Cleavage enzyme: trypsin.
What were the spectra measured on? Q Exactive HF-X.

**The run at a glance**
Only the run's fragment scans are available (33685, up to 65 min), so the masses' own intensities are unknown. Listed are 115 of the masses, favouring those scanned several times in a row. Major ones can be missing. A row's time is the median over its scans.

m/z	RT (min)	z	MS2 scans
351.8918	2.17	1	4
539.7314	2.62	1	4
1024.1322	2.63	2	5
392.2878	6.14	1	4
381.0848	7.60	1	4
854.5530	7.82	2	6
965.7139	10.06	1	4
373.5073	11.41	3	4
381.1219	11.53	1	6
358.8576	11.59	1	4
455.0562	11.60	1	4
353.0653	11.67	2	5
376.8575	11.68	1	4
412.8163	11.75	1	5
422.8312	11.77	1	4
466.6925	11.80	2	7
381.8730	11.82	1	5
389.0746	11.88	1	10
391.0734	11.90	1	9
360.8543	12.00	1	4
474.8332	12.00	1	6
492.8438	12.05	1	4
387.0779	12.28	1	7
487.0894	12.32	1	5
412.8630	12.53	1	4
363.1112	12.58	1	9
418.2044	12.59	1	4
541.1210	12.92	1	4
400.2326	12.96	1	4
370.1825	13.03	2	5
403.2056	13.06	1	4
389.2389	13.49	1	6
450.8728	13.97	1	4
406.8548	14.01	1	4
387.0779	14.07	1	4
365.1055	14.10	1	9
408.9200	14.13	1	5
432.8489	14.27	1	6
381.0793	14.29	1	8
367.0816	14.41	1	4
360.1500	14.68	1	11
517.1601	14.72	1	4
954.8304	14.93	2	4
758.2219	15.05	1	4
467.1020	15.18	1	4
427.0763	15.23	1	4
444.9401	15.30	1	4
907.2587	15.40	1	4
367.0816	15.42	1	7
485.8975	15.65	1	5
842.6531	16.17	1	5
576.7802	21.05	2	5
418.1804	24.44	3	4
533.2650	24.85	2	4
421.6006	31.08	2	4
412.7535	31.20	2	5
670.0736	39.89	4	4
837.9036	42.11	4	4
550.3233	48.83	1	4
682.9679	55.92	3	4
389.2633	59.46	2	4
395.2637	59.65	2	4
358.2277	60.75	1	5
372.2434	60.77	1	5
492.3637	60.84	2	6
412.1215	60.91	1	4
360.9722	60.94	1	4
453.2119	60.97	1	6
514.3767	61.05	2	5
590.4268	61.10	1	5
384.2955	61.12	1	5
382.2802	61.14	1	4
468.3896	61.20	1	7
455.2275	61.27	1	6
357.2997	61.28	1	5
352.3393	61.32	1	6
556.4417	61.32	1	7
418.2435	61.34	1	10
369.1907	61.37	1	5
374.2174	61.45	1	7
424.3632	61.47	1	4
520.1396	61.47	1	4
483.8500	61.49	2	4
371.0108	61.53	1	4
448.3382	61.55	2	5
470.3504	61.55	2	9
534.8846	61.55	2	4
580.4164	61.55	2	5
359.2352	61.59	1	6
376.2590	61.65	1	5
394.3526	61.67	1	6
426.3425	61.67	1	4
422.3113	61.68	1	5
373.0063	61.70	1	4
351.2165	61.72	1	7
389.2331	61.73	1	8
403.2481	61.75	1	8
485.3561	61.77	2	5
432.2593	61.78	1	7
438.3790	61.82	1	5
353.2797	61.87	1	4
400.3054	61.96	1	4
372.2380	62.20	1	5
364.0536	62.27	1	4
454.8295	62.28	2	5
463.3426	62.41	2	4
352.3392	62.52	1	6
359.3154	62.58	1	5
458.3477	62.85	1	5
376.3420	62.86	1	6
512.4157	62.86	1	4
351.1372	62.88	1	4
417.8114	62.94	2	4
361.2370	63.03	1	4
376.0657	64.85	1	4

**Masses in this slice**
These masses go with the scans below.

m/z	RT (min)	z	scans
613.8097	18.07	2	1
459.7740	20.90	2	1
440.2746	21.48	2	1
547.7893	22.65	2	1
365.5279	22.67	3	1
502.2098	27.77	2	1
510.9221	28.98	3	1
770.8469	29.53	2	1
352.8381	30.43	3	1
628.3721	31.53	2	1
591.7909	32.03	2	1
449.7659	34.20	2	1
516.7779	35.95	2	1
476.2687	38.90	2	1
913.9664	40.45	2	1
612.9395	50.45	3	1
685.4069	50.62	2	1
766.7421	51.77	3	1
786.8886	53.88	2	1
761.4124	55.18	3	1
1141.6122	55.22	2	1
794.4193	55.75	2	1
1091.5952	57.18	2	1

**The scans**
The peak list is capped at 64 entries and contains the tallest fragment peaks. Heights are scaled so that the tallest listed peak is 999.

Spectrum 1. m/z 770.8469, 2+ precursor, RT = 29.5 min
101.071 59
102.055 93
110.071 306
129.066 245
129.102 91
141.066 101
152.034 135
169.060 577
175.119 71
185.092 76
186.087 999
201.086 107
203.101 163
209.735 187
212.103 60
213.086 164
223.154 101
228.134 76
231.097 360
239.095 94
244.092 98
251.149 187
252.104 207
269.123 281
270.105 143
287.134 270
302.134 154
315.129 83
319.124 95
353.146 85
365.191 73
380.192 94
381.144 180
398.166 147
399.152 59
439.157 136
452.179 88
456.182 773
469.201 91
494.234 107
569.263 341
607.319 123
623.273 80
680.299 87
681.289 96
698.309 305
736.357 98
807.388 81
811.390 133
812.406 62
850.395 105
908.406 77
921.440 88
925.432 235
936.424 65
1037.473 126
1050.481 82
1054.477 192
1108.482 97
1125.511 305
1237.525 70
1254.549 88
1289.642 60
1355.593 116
Assignments: 319.124 = y3, 456.182 = y4, 569.263 = y5, 698.309 = y6, 811.390 = y7, 925.432 = y8, 1054.477 = y9, 1125.511 = y10, 1254.549 = y11, 1355.593 = y12, 186.087 = b2, 287.134 = b3, 439.157 = y4-NH3, 680.299 = y6-H2O, 681.289 = y6-NH3, 908.406 = y8-NH3, 1108.482 = y10-NH3, 1237.525 = y11-NH3, 169.060 = b2-NH3, 269.123 = b3-H2O, 270.105 = b3-NH3, 398.166 = b4-H2O, 399.152 = b4-NH3, 469.201 = b5-H2O, 201.086 = internal-EA, 203.101 = internal-TE-CO, 213.086 = internal-TE-H2O, 223.154 = internal-LH-CO, 228.134 = internal-NL, 231.097 = internal-TE, 244.092 = internal-EN, 251.149 = internal-LH, 302.134 = internal-TEA, 315.129 = internal-AEN, 365.191 = internal-LHN, 380.192 = internal-ELH, 494.234 = internal-ELHN, 101.071 = immonium Q, 102.055 = immonium E, 110.071 = immonium H
Candidate peptides:
#1 GQTEAENLELHNEG (confident)

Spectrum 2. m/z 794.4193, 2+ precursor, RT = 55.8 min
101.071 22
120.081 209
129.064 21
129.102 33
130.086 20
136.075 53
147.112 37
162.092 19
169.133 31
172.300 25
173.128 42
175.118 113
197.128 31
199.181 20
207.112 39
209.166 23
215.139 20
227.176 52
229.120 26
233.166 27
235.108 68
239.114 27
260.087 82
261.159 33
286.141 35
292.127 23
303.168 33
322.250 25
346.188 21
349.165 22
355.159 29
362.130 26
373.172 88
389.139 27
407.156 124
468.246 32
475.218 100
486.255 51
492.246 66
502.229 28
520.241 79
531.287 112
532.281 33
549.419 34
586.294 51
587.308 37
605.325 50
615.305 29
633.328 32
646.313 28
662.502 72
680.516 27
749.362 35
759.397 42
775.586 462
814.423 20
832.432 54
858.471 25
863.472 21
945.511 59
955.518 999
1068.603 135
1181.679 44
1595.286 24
Assignments: 175.118 = y1, 531.287 = y4, 646.313 = y5, 759.397 = y6, 858.471 = y7, 955.518 = y8, 1068.603 = y9, 1181.679 = y10, 235.108 = b2, 292.127 = b3, 407.156 = b4, 520.241 = b5, 633.328 = b6, 389.139 = b4-H2O, 502.229 = b5-H2O, 615.305 = b6-H2O, 207.112 = a2, 492.246 = a5, 605.325 = a6, 169.133 = internal-PV-CO, 197.128 = internal-PV, 199.181 = internal-LL-CO, 227.176 = internal-LL, 229.120 = internal-DL, 260.087 = internal-SGD, 286.141 = internal-GDL, 373.172 = internal-SGDL, 120.081 = immonium F
Candidate peptides:
#1 FSGDLLPVIDNLER (probable)

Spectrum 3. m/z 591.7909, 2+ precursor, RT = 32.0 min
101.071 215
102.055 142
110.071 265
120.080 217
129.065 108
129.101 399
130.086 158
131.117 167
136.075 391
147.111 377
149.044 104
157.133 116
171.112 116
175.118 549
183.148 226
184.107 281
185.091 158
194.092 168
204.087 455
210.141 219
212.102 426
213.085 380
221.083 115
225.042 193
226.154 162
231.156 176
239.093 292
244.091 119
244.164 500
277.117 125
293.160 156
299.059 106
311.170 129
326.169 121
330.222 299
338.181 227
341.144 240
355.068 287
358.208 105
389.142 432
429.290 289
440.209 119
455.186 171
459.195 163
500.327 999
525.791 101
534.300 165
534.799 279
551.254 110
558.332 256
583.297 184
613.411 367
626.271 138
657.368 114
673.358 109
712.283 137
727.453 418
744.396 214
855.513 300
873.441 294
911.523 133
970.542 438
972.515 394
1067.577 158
Assignments: 147.111 = y1, 244.164 = y2, 358.208 = y3, 657.368 = y5, 389.142 = b3, 712.283 = b5, 129.101 = y1-H2O, 130.086 = y1-NH3, 226.154 = y2-H2O, 110.071 = immonium H
Candidate peptides:
#1 LC(cam)DHWLNPK (probable)

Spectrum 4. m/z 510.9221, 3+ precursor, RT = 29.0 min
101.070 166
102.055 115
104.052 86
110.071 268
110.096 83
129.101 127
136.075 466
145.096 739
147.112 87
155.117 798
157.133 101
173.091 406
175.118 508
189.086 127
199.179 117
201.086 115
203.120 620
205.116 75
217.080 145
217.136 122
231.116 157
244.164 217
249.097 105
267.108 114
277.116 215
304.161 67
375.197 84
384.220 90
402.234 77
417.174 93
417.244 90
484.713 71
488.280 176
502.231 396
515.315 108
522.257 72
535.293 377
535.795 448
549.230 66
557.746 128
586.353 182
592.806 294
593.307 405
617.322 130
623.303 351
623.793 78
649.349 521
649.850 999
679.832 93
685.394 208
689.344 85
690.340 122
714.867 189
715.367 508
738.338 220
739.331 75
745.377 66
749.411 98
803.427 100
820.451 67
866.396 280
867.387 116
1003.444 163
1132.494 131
Assignments: 175.118 = y1, 304.161 = y2, 375.197 = y3, 738.338 = y6, 866.396 = y7, 1003.444 = y8, 502.231 = y8²⁺, 1132.494 = y9, 679.832 = y11²⁺, 173.091 = b2, 557.746 = y9-H2O²⁺, 145.096 = a2, 101.070 = immonium Q, 102.055 = immonium E, 110.071 = immonium H
Candidate peptides:
#1 TAIIEHQDTFAER (confident)

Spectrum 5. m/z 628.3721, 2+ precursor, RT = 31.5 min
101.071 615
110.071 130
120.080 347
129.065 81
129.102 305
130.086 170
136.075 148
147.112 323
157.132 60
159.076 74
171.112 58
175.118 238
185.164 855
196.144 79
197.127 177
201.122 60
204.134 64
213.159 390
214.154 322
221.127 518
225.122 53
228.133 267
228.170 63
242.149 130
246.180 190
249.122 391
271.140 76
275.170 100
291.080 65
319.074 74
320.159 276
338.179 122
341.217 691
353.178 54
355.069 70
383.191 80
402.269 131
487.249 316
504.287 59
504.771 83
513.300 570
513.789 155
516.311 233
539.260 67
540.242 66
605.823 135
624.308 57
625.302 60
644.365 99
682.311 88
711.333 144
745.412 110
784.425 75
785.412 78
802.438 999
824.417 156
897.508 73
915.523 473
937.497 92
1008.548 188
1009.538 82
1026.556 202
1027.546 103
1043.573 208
Assignments: 147.112 = y1, 246.180 = y2, 402.269 = y4, 516.311 = y5, 644.365 = y6, 745.412 = y7, 802.438 = y8, 915.523 = y9, 1043.573 = y10, 213.159 = b2, 341.217 = b3, 129.102 = y1-H2O, 130.086 = y1-NH3, 228.170 = y2-H2O, 784.425 = y8-H2O, 785.412 = y8-NH3, 897.508 = y9-H2O, 1026.556 = y10-NH3, 185.164 = a2, 159.076 = internal-GT, 171.112 = internal-IG, 214.154 = internal-QI-CO, 228.133 = internal-VQ, 242.149 = internal-QI, 271.140 = internal-NGV, 101.071 = immonium Q
Candidate peptides:
#1 IVQIGTQNGVVK (confident)

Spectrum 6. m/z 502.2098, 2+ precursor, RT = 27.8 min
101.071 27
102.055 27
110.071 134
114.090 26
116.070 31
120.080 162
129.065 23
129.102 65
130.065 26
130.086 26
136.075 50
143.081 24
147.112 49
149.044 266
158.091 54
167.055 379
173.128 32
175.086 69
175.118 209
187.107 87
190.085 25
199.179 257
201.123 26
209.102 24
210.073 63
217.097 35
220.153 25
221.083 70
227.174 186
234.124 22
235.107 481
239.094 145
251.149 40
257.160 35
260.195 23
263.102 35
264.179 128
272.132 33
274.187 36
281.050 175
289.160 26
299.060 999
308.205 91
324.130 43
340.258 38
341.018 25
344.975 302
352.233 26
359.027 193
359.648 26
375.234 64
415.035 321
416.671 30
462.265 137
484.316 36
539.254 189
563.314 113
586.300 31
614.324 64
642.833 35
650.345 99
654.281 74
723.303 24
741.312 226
Assignments: 175.118 = y1, 289.160 = y2, 539.254 = y4, 654.281 = y5, 741.312 = y6, 263.102 = b2, 158.091 = y1-NH3, 272.132 = y2-NH3, 723.303 = y6-H2O, 235.107 = a2, 120.080 = immonium F, 136.075 = immonium Y
Candidate peptides:
#1 DFSDSYNR (confident)
Another precursor seems to contribute: ILILHADHEQNASTSTVR/4 at m/z 502.02, with 227.174 = b2, 274.187 = y2, 340.258 = b3, 375.234 = y3, 462.265 = y4, 563.314 = y5, 650.345 = y6

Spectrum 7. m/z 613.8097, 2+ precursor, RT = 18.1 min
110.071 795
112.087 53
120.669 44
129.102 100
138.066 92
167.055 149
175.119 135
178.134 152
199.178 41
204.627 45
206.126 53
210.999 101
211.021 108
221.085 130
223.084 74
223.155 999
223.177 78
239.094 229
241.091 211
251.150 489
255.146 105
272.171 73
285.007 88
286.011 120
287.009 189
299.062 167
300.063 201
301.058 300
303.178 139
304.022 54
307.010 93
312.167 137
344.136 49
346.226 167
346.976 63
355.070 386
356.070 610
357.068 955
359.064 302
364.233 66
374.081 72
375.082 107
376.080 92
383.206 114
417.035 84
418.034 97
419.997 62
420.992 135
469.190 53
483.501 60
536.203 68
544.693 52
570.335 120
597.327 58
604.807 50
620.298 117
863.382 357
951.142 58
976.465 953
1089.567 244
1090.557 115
Assignments: 175.119 = y1, 303.178 = y2, 620.298 = y5, 863.382 = y7, 976.465 = y8, 251.150 = b2, 364.233 = b3, 346.226 = b3-H2O, 223.155 = a2, 604.807 = precursor-H2O²⁺, 110.071 = immonium H, 112.087 = immonium R-NH3
Candidate peptides:
#1 HIINESTEQR (confident)

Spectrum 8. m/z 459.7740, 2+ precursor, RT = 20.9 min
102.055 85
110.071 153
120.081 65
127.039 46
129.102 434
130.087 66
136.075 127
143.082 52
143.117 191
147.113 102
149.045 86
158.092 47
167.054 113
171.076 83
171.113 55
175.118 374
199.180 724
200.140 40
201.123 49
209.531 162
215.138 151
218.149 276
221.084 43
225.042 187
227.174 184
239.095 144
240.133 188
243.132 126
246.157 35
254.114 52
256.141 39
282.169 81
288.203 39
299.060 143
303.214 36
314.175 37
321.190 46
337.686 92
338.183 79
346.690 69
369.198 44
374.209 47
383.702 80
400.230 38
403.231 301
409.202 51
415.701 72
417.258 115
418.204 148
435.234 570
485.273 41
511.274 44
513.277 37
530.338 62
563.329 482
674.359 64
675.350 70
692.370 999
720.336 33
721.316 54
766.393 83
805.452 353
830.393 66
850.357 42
Assignments: 175.118 = y1, 338.183 = y2, 435.234 = y3, 563.329 = y4, 282.169 = y4²⁺, 692.370 = y5, 346.690 = y5²⁺, 805.452 = y6, 403.231 = y6²⁺, 227.174 = b2, 158.092 = y1-NH3, 418.204 = y3-NH3, 674.359 = y5-H2O, 675.350 = y5-NH3, 337.686 = y5-H2O²⁺, 199.180 = a2, 215.138 = internal-LE-CO, 243.132 = internal-LE, 102.055 = immonium E, 136.075 = immonium Y
Candidate peptides:
#1 ILEKPYR (confident)

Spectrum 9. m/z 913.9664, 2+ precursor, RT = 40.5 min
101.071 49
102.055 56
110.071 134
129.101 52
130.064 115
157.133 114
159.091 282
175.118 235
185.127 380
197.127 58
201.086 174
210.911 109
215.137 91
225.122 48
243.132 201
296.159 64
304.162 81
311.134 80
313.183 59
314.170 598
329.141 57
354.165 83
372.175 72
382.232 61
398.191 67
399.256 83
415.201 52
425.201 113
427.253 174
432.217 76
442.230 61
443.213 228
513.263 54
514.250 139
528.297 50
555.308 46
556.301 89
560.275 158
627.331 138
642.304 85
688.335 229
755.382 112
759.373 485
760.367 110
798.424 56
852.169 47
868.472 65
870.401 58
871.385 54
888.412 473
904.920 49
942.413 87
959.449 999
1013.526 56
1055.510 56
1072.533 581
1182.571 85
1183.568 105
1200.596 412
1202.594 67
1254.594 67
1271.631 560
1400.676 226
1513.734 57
Assignments: 175.118 = y1, 304.162 = y2, 432.217 = y3, 560.275 = y4, 688.335 = y5, 759.373 = y6, 888.412 = y7, 959.449 = y8, 1072.533 = y9, 1200.596 = y10, 1271.631 = y11, 1400.676 = y12, 185.127 = b2, 314.170 = b3, 427.253 = b4, 627.331 = b6, 868.472 = b8, 870.401 = y7-H2O, 871.385 = y7-NH3, 1055.510 = y9-NH3, 1182.571 = y10-H2O, 1183.568 = y10-NH3, 1254.594 = y11-NH3, 296.159 = b3-H2O, 157.133 = a2, 399.256 = a4, 201.086 = internal-AE, 215.137 = internal-EL-CO, 225.122 = internal-EL-H2O, 243.132 = internal-EL, 311.134 = internal-EAQ-H2O, 313.183 = internal-AQL, 329.141 = internal-EAQ, 354.165 = internal-ELE-H2O, 372.175 = internal-ELE, 442.230 = internal-LEAQ, 443.213 = internal-AELE, 101.071 = immonium Q, 102.055 = immonium E
Candidate peptides:
#1 IAELEAQLAEAQQQER (confident)

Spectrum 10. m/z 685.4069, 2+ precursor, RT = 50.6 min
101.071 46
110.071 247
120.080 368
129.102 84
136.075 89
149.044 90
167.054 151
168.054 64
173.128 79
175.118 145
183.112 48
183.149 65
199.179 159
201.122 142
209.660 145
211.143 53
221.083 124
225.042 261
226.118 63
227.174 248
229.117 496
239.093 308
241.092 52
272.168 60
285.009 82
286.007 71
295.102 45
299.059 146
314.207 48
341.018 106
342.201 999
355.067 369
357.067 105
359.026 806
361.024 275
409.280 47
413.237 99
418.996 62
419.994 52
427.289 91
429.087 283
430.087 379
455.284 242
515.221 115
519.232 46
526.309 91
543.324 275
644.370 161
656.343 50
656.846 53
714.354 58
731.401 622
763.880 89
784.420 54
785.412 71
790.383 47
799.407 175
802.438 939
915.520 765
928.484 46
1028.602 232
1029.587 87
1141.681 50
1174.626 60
Assignments: 175.118 = y1, 543.324 = y5, 644.370 = y6, 731.401 = y7, 802.438 = y8, 915.520 = y9, 1028.602 = y10, 1141.681 = y11, 229.117 = b2, 342.201 = b3, 455.284 = b4, 784.420 = y8-H2O, 785.412 = y8-NH3, 201.122 = a2, 314.207 = a3, 427.289 = a4, 183.149 = internal-PL-CO, 199.179 = internal-LL-CO, 211.143 = internal-PL, 227.174 = internal-LL
Candidate peptides:
#1 IDLLLASTPLASR (confident)

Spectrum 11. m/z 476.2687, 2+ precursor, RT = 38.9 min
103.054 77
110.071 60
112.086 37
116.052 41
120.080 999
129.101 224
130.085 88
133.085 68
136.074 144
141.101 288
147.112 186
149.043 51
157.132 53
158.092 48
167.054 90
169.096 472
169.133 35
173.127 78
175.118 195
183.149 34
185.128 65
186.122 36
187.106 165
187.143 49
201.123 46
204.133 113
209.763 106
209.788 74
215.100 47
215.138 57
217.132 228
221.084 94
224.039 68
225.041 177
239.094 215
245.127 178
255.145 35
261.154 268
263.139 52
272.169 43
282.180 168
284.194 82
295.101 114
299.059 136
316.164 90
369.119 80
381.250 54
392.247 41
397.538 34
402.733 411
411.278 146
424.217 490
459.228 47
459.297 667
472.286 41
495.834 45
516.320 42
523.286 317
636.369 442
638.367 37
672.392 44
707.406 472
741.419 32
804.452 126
Assignments: 147.112 = y1, 204.133 = y2, 261.154 = y3, 424.217 = y4, 523.286 = y5, 636.369 = y6, 707.406 = y7, 804.452 = y8, 402.733 = y8²⁺, 245.127 = b2, 316.164 = b3, 129.101 = y1-H2O, 130.085 = y1-NH3, 186.122 = y2-H2O, 187.106 = y2-NH3, 217.132 = a2, 141.101 = internal-PA-CO, 157.132 = internal-AI-CO, 169.096 = internal-PA, 185.128 = internal-AI, 263.139 = internal-VY, 282.180 = internal-PAI, 284.194 = internal-AIV, 381.250 = internal-PAIV, 120.080 = immonium F, 136.074 = immonium Y
Candidate peptides:
#1 FPAIVYGGK (confident)

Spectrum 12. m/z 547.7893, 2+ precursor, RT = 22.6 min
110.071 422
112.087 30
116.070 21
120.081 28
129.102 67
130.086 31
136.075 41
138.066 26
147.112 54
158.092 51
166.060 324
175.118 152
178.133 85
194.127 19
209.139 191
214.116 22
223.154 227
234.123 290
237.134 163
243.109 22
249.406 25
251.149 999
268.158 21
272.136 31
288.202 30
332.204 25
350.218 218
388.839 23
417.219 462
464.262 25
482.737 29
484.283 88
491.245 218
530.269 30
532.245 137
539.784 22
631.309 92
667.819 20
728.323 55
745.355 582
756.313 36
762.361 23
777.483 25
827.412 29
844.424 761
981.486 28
Assignments: 175.118 = y1, 417.219 = y4, 532.245 = y5, 631.309 = y6, 745.355 = y7, 844.424 = y8, 981.486 = y9, 491.245 = y9²⁺, 251.149 = b2, 350.218 = b3, 464.262 = b4, 158.092 = y1-NH3, 272.136 = y2-NH3, 728.323 = y7-NH3, 332.204 = b3-H2O, 223.154 = a2, 209.139 = internal-HV-CO, 214.116 = internal-VN, 237.134 = internal-HV, 243.109 = internal-AGN, 110.071 = immonium H, 112.087 = immonium R-NH3
Candidate peptides:
#1 LHVNVDAGNR (confident)

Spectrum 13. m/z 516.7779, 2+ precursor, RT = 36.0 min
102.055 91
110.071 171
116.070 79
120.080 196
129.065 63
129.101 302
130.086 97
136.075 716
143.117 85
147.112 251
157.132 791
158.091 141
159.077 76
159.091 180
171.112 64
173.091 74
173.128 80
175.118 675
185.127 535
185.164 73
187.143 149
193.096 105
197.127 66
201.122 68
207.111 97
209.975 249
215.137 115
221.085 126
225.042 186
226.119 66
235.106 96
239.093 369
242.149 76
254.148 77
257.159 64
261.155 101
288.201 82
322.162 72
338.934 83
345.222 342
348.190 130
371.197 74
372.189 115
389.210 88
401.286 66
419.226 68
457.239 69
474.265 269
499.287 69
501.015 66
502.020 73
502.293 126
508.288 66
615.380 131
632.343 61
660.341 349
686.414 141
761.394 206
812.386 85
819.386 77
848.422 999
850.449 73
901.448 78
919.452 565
Assignments: 175.118 = y1, 288.201 = y2, 345.222 = y3, 474.265 = y4, 660.341 = y5, 761.394 = y6, 848.422 = y7, 919.452 = y8, 185.127 = b2, 158.091 = y1-NH3, 457.239 = y4-NH3, 322.162 = y5-NH3²⁺, 372.189 = y6-H2O²⁺, 901.448 = y8-H2O, 254.148 = b3-H2O, 157.132 = a2, 143.117 = internal-GI-CO, 159.077 = internal-AS, 171.112 = internal-GI, 102.055 = immonium E, 159.091 = immonium W
Candidate peptides:
#1 IASTWEGIR (probable)
#2 LASTWEGIR (unlikely)

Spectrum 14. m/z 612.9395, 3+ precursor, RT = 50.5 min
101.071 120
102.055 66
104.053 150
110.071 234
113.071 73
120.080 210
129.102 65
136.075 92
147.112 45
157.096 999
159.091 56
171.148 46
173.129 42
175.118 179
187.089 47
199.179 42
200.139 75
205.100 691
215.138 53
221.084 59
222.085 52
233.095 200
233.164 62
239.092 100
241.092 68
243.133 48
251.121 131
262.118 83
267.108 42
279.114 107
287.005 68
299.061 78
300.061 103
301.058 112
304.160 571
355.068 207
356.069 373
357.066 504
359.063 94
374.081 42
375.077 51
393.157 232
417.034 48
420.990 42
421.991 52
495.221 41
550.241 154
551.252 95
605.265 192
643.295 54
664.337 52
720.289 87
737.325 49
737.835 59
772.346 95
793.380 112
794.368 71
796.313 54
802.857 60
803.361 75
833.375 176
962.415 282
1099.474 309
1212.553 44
Assignments: 175.118 = y1, 304.160 = y2, 605.265 = y4, 720.289 = y5, 833.375 = y6, 962.415 = y7, 1099.474 = y8, 550.241 = y8²⁺, 1212.553 = y9, 802.857 = y12²⁺, 233.095 = b2, 205.100 = a2, 215.138 = internal-EL-CO, 243.133 = internal-EL, 251.121 = internal-MF-CO, 262.118 = internal-FN, 267.108 = internal-HE, 279.114 = internal-MF, 393.157 = internal-MFN, 495.221 = internal-HELD, 102.055 = immonium E, 104.053 = immonium M, 110.071 = immonium H, 120.080 = immonium F, 159.091 = immonium W, 803.361 = y12²⁺ isotope
Candidate peptides:
#1 TMMFNIHELDWDER (confident)

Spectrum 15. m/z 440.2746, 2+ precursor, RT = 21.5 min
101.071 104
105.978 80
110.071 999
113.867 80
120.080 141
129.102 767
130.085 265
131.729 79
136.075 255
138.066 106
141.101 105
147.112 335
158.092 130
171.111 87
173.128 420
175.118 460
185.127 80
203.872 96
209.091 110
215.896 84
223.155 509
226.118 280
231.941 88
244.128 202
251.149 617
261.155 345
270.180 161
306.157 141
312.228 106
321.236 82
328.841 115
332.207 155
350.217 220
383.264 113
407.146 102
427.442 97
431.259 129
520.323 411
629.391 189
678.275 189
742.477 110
Assignments: 147.112 = y1, 261.155 = y2, 431.259 = y4, 629.391 = y6, 742.477 = y7, 251.149 = b2, 350.217 = b3, 520.323 = b5, 129.102 = y1-H2O, 130.085 = y1-NH3, 244.128 = y2-NH3, 332.207 = b3-H2O, 223.155 = a2, 171.111 = internal-VA, 270.180 = internal-VVA, 312.228 = internal-IVV, 383.264 = internal-IVVA, 110.071 = immonium H
Candidate peptides:
#1 HIVVAVNK (probable)

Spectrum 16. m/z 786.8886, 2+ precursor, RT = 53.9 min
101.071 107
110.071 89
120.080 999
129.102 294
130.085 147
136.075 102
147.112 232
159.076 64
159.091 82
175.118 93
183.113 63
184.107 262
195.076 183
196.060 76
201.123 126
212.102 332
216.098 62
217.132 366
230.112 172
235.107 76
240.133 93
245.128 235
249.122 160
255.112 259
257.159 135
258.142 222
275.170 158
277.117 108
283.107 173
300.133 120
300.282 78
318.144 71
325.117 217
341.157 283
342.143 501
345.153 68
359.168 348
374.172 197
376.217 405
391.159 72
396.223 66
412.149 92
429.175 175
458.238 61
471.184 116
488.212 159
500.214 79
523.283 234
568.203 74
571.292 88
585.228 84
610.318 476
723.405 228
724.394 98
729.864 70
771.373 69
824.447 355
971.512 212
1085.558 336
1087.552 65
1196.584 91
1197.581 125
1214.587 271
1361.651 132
Assignments: 147.112 = y1, 275.170 = y2, 376.217 = y3, 523.283 = y4, 610.318 = y5, 723.405 = y6, 824.447 = y7, 971.512 = y8, 1085.558 = y9, 1214.587 = y10, 1361.651 = y11, 729.864 = y12²⁺, 212.102 = b2, 359.168 = b3, 488.212 = b4, 129.102 = y1-H2O, 130.085 = y1-NH3, 257.159 = y2-H2O, 258.142 = y2-NH3, 1196.584 = y10-H2O, 195.076 = b2-NH3, 341.157 = b3-H2O, 342.143 = b3-NH3, 471.184 = b4-NH3, 585.228 = b5-NH3, 184.107 = a2, 183.113 = internal-LS-H2O, 201.123 = internal-LS, 217.132 = internal-PF-CO, 230.112 = internal-TQ, 235.107 = internal-SF, 245.128 = internal-PF, 249.122 = internal-FT, 277.117 = internal-FE, 374.172 = internal-PFE, 391.159 = internal-FEN, 101.071 = immonium Q, 120.080 = immonium F, 1197.581 = y10-H2O isotope
Candidate peptides:
#1 NPFENFTLSFTQK (confident)

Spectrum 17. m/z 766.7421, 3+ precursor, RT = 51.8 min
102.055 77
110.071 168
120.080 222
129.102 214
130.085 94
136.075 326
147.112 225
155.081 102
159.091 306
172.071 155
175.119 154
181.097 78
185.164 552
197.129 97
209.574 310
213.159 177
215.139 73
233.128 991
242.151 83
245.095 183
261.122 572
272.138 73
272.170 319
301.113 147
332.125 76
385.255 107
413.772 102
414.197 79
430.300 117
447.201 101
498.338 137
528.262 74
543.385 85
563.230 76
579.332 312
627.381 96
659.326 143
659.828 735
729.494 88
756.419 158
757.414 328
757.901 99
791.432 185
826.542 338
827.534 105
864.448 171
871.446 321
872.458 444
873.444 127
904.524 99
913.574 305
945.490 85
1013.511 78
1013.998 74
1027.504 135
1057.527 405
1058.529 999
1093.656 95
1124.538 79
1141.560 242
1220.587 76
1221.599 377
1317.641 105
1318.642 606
Assignments: 147.112 = y1, 430.300 = y4, 543.385 = y5, 826.542 = y8, 413.772 = y8²⁺, 913.574 = y9, 579.332 = y11²⁺, 172.071 = b2, 301.113 = b3, 414.197 = b4, 864.448 = b8, 1141.560 = b10, 129.102 = y1-H2O, 130.085 = y1-NH3, 1093.656 = y11-CH4SO, 1124.538 = b10-NH3, 332.125 = internal-PM(ox)S, 102.055 = immonium E, 110.071 = immonium H, 136.075 = immonium Y
Candidate peptides:
#1 GNELISHLYNPM(ox)SPSVLGLIK (confident)
Another precursor seems to contribute: VIPYWDEEILPR/2 at m/z 765.40, with 175.119 = y1, 213.159 = b2, 272.170 = y2, 385.255 = y3, 498.338 = y4, 627.381 = y5, 756.419 = y6, 871.446 = y7, 1057.527 = y8, 1220.587 = y9, 1317.641 = y10

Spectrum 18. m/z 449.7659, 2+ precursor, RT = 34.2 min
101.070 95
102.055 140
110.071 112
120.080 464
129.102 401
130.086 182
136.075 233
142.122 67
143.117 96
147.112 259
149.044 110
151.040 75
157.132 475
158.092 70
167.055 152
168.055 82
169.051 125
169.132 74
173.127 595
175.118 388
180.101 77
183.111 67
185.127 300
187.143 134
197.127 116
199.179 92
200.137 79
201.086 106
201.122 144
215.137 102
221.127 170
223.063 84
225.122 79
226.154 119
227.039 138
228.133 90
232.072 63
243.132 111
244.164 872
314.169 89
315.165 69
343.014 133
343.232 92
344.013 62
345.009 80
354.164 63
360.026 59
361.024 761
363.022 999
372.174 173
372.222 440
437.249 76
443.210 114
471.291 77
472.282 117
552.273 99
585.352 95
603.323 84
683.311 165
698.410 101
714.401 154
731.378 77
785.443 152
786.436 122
Assignments: 147.112 = y1, 244.164 = y2, 343.232 = y3, 585.352 = y5, 714.401 = y6, 785.443 = y7, 185.127 = b2, 314.169 = b3, 129.102 = y1-H2O, 130.086 = y1-NH3, 226.154 = y2-H2O, 157.132 = a2, 354.164 = internal-EIE-H2O, 372.174 = internal-EIE, 443.210 = internal-AEIE, 102.055 = immonium E
Candidate peptides:
#1 LAEIEVPK (confident)

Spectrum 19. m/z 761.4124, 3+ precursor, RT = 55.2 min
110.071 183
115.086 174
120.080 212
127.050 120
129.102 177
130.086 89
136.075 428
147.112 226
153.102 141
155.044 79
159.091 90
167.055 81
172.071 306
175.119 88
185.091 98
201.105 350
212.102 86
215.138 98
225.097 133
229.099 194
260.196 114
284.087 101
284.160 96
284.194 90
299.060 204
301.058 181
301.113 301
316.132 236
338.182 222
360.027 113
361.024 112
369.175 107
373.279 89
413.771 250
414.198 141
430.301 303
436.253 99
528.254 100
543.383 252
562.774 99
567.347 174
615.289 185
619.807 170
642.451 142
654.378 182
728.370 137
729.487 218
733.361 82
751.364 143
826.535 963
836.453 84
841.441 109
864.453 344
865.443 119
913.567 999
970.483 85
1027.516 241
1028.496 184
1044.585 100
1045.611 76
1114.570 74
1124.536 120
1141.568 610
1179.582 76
Compared with scan 17, this peptide measures about 15.99 Da lighter. Shared peaks include scan 17's b8, b10, y1, y4, y5, y8, y8²⁺ and y9.
Assignments: 147.112 = y1, 260.196 = y2, 373.279 = y3, 430.301 = y4, 543.383 = y5, 642.451 = y6, 729.487 = y7, 826.535 = y8, 413.771 = y8²⁺, 913.567 = y9, 172.071 = b2, 301.113 = b3, 414.198 = b4, 751.364 = b7, 864.453 = b8, 1027.516 = b9, 1141.568 = b10, 619.807 = b11²⁺, 129.102 = y1-H2O, 130.086 = y1-NH3, 155.044 = b2-NH3, 284.087 = b3-NH3, 733.361 = b7-H2O, 1124.536 = b10-NH3, 562.774 = b10-NH3²⁺, 836.453 = a8, 185.091 = internal-SP, 201.105 = internal-PM-CO, 212.102 = internal-NP, 225.097 = internal-SH, 229.099 = internal-PM, 284.160 = internal-PSV, 284.194 = internal-LGL, 316.132 = internal-PMS, 338.182 = internal-ISH, 528.254 = internal-HLYN, 567.347 = internal-PSVLGL, 110.071 = immonium H, 136.075 = immonium Y
Candidate peptides:
#1 GNELISHLYNPMSPSVLGLIK (confident)

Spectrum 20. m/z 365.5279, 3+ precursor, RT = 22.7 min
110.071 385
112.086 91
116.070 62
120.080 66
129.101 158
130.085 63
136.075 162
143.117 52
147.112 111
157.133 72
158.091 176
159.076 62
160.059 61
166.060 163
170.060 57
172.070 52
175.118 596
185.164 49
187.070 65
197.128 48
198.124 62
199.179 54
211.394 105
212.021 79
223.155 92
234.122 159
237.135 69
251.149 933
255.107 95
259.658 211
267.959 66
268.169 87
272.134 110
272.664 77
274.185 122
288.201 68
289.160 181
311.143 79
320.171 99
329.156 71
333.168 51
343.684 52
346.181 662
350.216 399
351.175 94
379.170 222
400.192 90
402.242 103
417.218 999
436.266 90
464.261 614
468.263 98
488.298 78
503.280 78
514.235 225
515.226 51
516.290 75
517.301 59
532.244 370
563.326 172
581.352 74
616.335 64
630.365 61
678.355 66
Same neutral mass as scan 12, at another charge and at about the same time. The peaks in common include scan 12's b2, b3, b4, y1, y4 and y5.
Assignments: 175.118 = y1, 289.160 = y2, 346.181 = y3, 417.218 = y4, 532.244 = y5, 251.149 = b2, 350.216 = b3, 464.261 = b4, 563.326 = b5, 678.355 = b6, 158.091 = y1-NH3, 272.134 = y2-NH3, 329.156 = y3-NH3, 400.192 = y4-NH3, 514.235 = y5-H2O, 223.155 = a2, 436.266 = a4, 159.076 = internal-DA-CO, 172.070 = internal-GN, 187.070 = internal-DA, 237.135 = internal-HV, 351.175 = internal-HVN, 110.071 = immonium H, 112.086 = immonium R-NH3
Candidate peptides:
#1 LHVNVDAGNR (confident)

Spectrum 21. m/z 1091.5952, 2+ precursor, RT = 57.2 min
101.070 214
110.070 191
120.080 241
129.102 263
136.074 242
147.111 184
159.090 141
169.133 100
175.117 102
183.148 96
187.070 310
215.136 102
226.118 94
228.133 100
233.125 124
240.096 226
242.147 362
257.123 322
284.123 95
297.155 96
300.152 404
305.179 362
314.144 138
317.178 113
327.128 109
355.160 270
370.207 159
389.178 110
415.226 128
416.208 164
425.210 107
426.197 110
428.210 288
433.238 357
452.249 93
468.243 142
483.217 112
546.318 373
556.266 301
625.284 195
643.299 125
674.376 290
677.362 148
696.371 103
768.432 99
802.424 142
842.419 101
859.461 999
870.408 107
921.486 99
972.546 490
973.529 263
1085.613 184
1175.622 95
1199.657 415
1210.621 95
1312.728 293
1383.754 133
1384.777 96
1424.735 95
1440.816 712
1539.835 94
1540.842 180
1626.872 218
Assignments: 147.111 = y1, 305.179 = y3, 433.238 = y4, 546.318 = y5, 674.376 = y6, 802.424 = y7, 859.461 = y8, 972.546 = y9, 1085.613 = y10, 1199.657 = y11, 1312.728 = y12, 1440.816 = y14, 187.070 = b2, 300.152 = b3, 428.210 = b4, 556.266 = b5, 643.299 = b6, 1210.621 = b12, 129.102 = y1-H2O, 415.226 = y4-H2O, 416.208 = y4-NH3, 842.419 = y8-NH3, 625.284 = b6-H2O, 228.133 = internal-LN, 242.147 = internal-LQ, 257.123 = internal-QQ, 314.144 = internal-GQQ, 370.207 = internal-LQQ, 101.070 = immonium Q
Candidate peptides:
#1 DALQQSVGALNLLGQQIQSAK (confident)

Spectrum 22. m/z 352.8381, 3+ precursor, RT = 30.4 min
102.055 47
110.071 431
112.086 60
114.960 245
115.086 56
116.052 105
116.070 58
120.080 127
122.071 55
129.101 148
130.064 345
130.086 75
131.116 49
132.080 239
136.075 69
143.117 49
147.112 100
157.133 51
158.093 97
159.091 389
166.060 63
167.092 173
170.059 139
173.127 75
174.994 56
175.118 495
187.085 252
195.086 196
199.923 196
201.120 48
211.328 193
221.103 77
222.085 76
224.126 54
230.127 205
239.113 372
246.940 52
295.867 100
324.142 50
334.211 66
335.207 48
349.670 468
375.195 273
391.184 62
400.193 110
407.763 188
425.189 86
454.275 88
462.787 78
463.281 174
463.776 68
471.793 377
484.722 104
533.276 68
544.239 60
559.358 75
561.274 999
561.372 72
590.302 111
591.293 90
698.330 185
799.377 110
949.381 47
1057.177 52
Assignments: 175.118 = y1, 375.195 = y3, 561.274 = y4, 698.330 = y5, 349.670 = y5²⁺, 799.377 = y6, 400.193 = y6²⁺, 158.093 = y1-NH3, 391.184 = y6-H2O²⁺, 484.722 = y7-NH3²⁺, 230.127 = a2, 221.103 = internal-TH-H2O, 239.113 = internal-TH, 324.142 = internal-HW, 425.189 = internal-WTH, 102.055 = immonium E, 110.071 = immonium H, 112.086 = immonium R-NH3, 159.091 = immonium W
Candidate peptides:
#1 AWTHWAER (confident)

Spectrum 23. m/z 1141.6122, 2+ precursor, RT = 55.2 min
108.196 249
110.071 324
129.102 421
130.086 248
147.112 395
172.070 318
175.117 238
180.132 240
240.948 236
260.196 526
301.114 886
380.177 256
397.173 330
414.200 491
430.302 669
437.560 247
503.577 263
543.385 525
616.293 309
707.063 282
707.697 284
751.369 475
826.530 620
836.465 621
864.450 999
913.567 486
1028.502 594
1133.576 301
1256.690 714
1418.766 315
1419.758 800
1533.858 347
Same neutral mass as scan 19, in a different charge state and at about the same time. Recurring here: that scan's b7, b8, y1, y2, y4, y5, y8 and y9.
Assignments: 147.112 = y1, 260.196 = y2, 430.302 = y4, 543.385 = y5, 826.530 = y8, 913.567 = y9, 1418.766 = y13, 172.070 = b2, 301.114 = b3, 414.200 = b4, 751.369 = b7, 864.450 = b8, 129.102 = y1-H2O, 130.086 = y1-NH3, 397.173 = b4-NH3, 836.465 = a8, 110.071 = immonium H
Candidate peptides:
#1 GNELISHLYNPMSPSVLGLIK (confident)

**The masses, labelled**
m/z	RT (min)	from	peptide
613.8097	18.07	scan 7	HIINESTEQR
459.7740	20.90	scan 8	ILEKPYR
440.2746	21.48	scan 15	HIVVAVNK
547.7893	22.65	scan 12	LHVNVDAGNR
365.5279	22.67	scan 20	LHVNVDAGNR
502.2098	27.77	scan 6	DFSDSYNR
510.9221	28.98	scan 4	TAIIEHQDTFAER
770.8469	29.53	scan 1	GQTEAENLELHNEG
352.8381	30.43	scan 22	AWTHWAER
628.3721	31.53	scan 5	IVQIGTQNGVVK
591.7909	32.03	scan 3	LC(cam)DHWLNPK
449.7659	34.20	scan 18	LAEIEVPK
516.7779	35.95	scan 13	IASTWEGIR
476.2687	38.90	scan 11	FPAIVYGGK
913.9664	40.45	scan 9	IAELEAQLAEAQQQER
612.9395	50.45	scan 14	TMMFNIHELDWDER
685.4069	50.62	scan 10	IDLLLASTPLASR
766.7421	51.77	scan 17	GNELISHLYNPM(ox)SPSVLGLIK
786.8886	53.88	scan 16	NPFENFTLSFTQK
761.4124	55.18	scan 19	GNELISHLYNPMSPSVLGLIK
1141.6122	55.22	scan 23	GNELISHLYNPMSPSVLGLIK
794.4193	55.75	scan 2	FSGDLLPVIDNLER
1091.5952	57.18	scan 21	DALQQSVGALNLLGQQIQSAK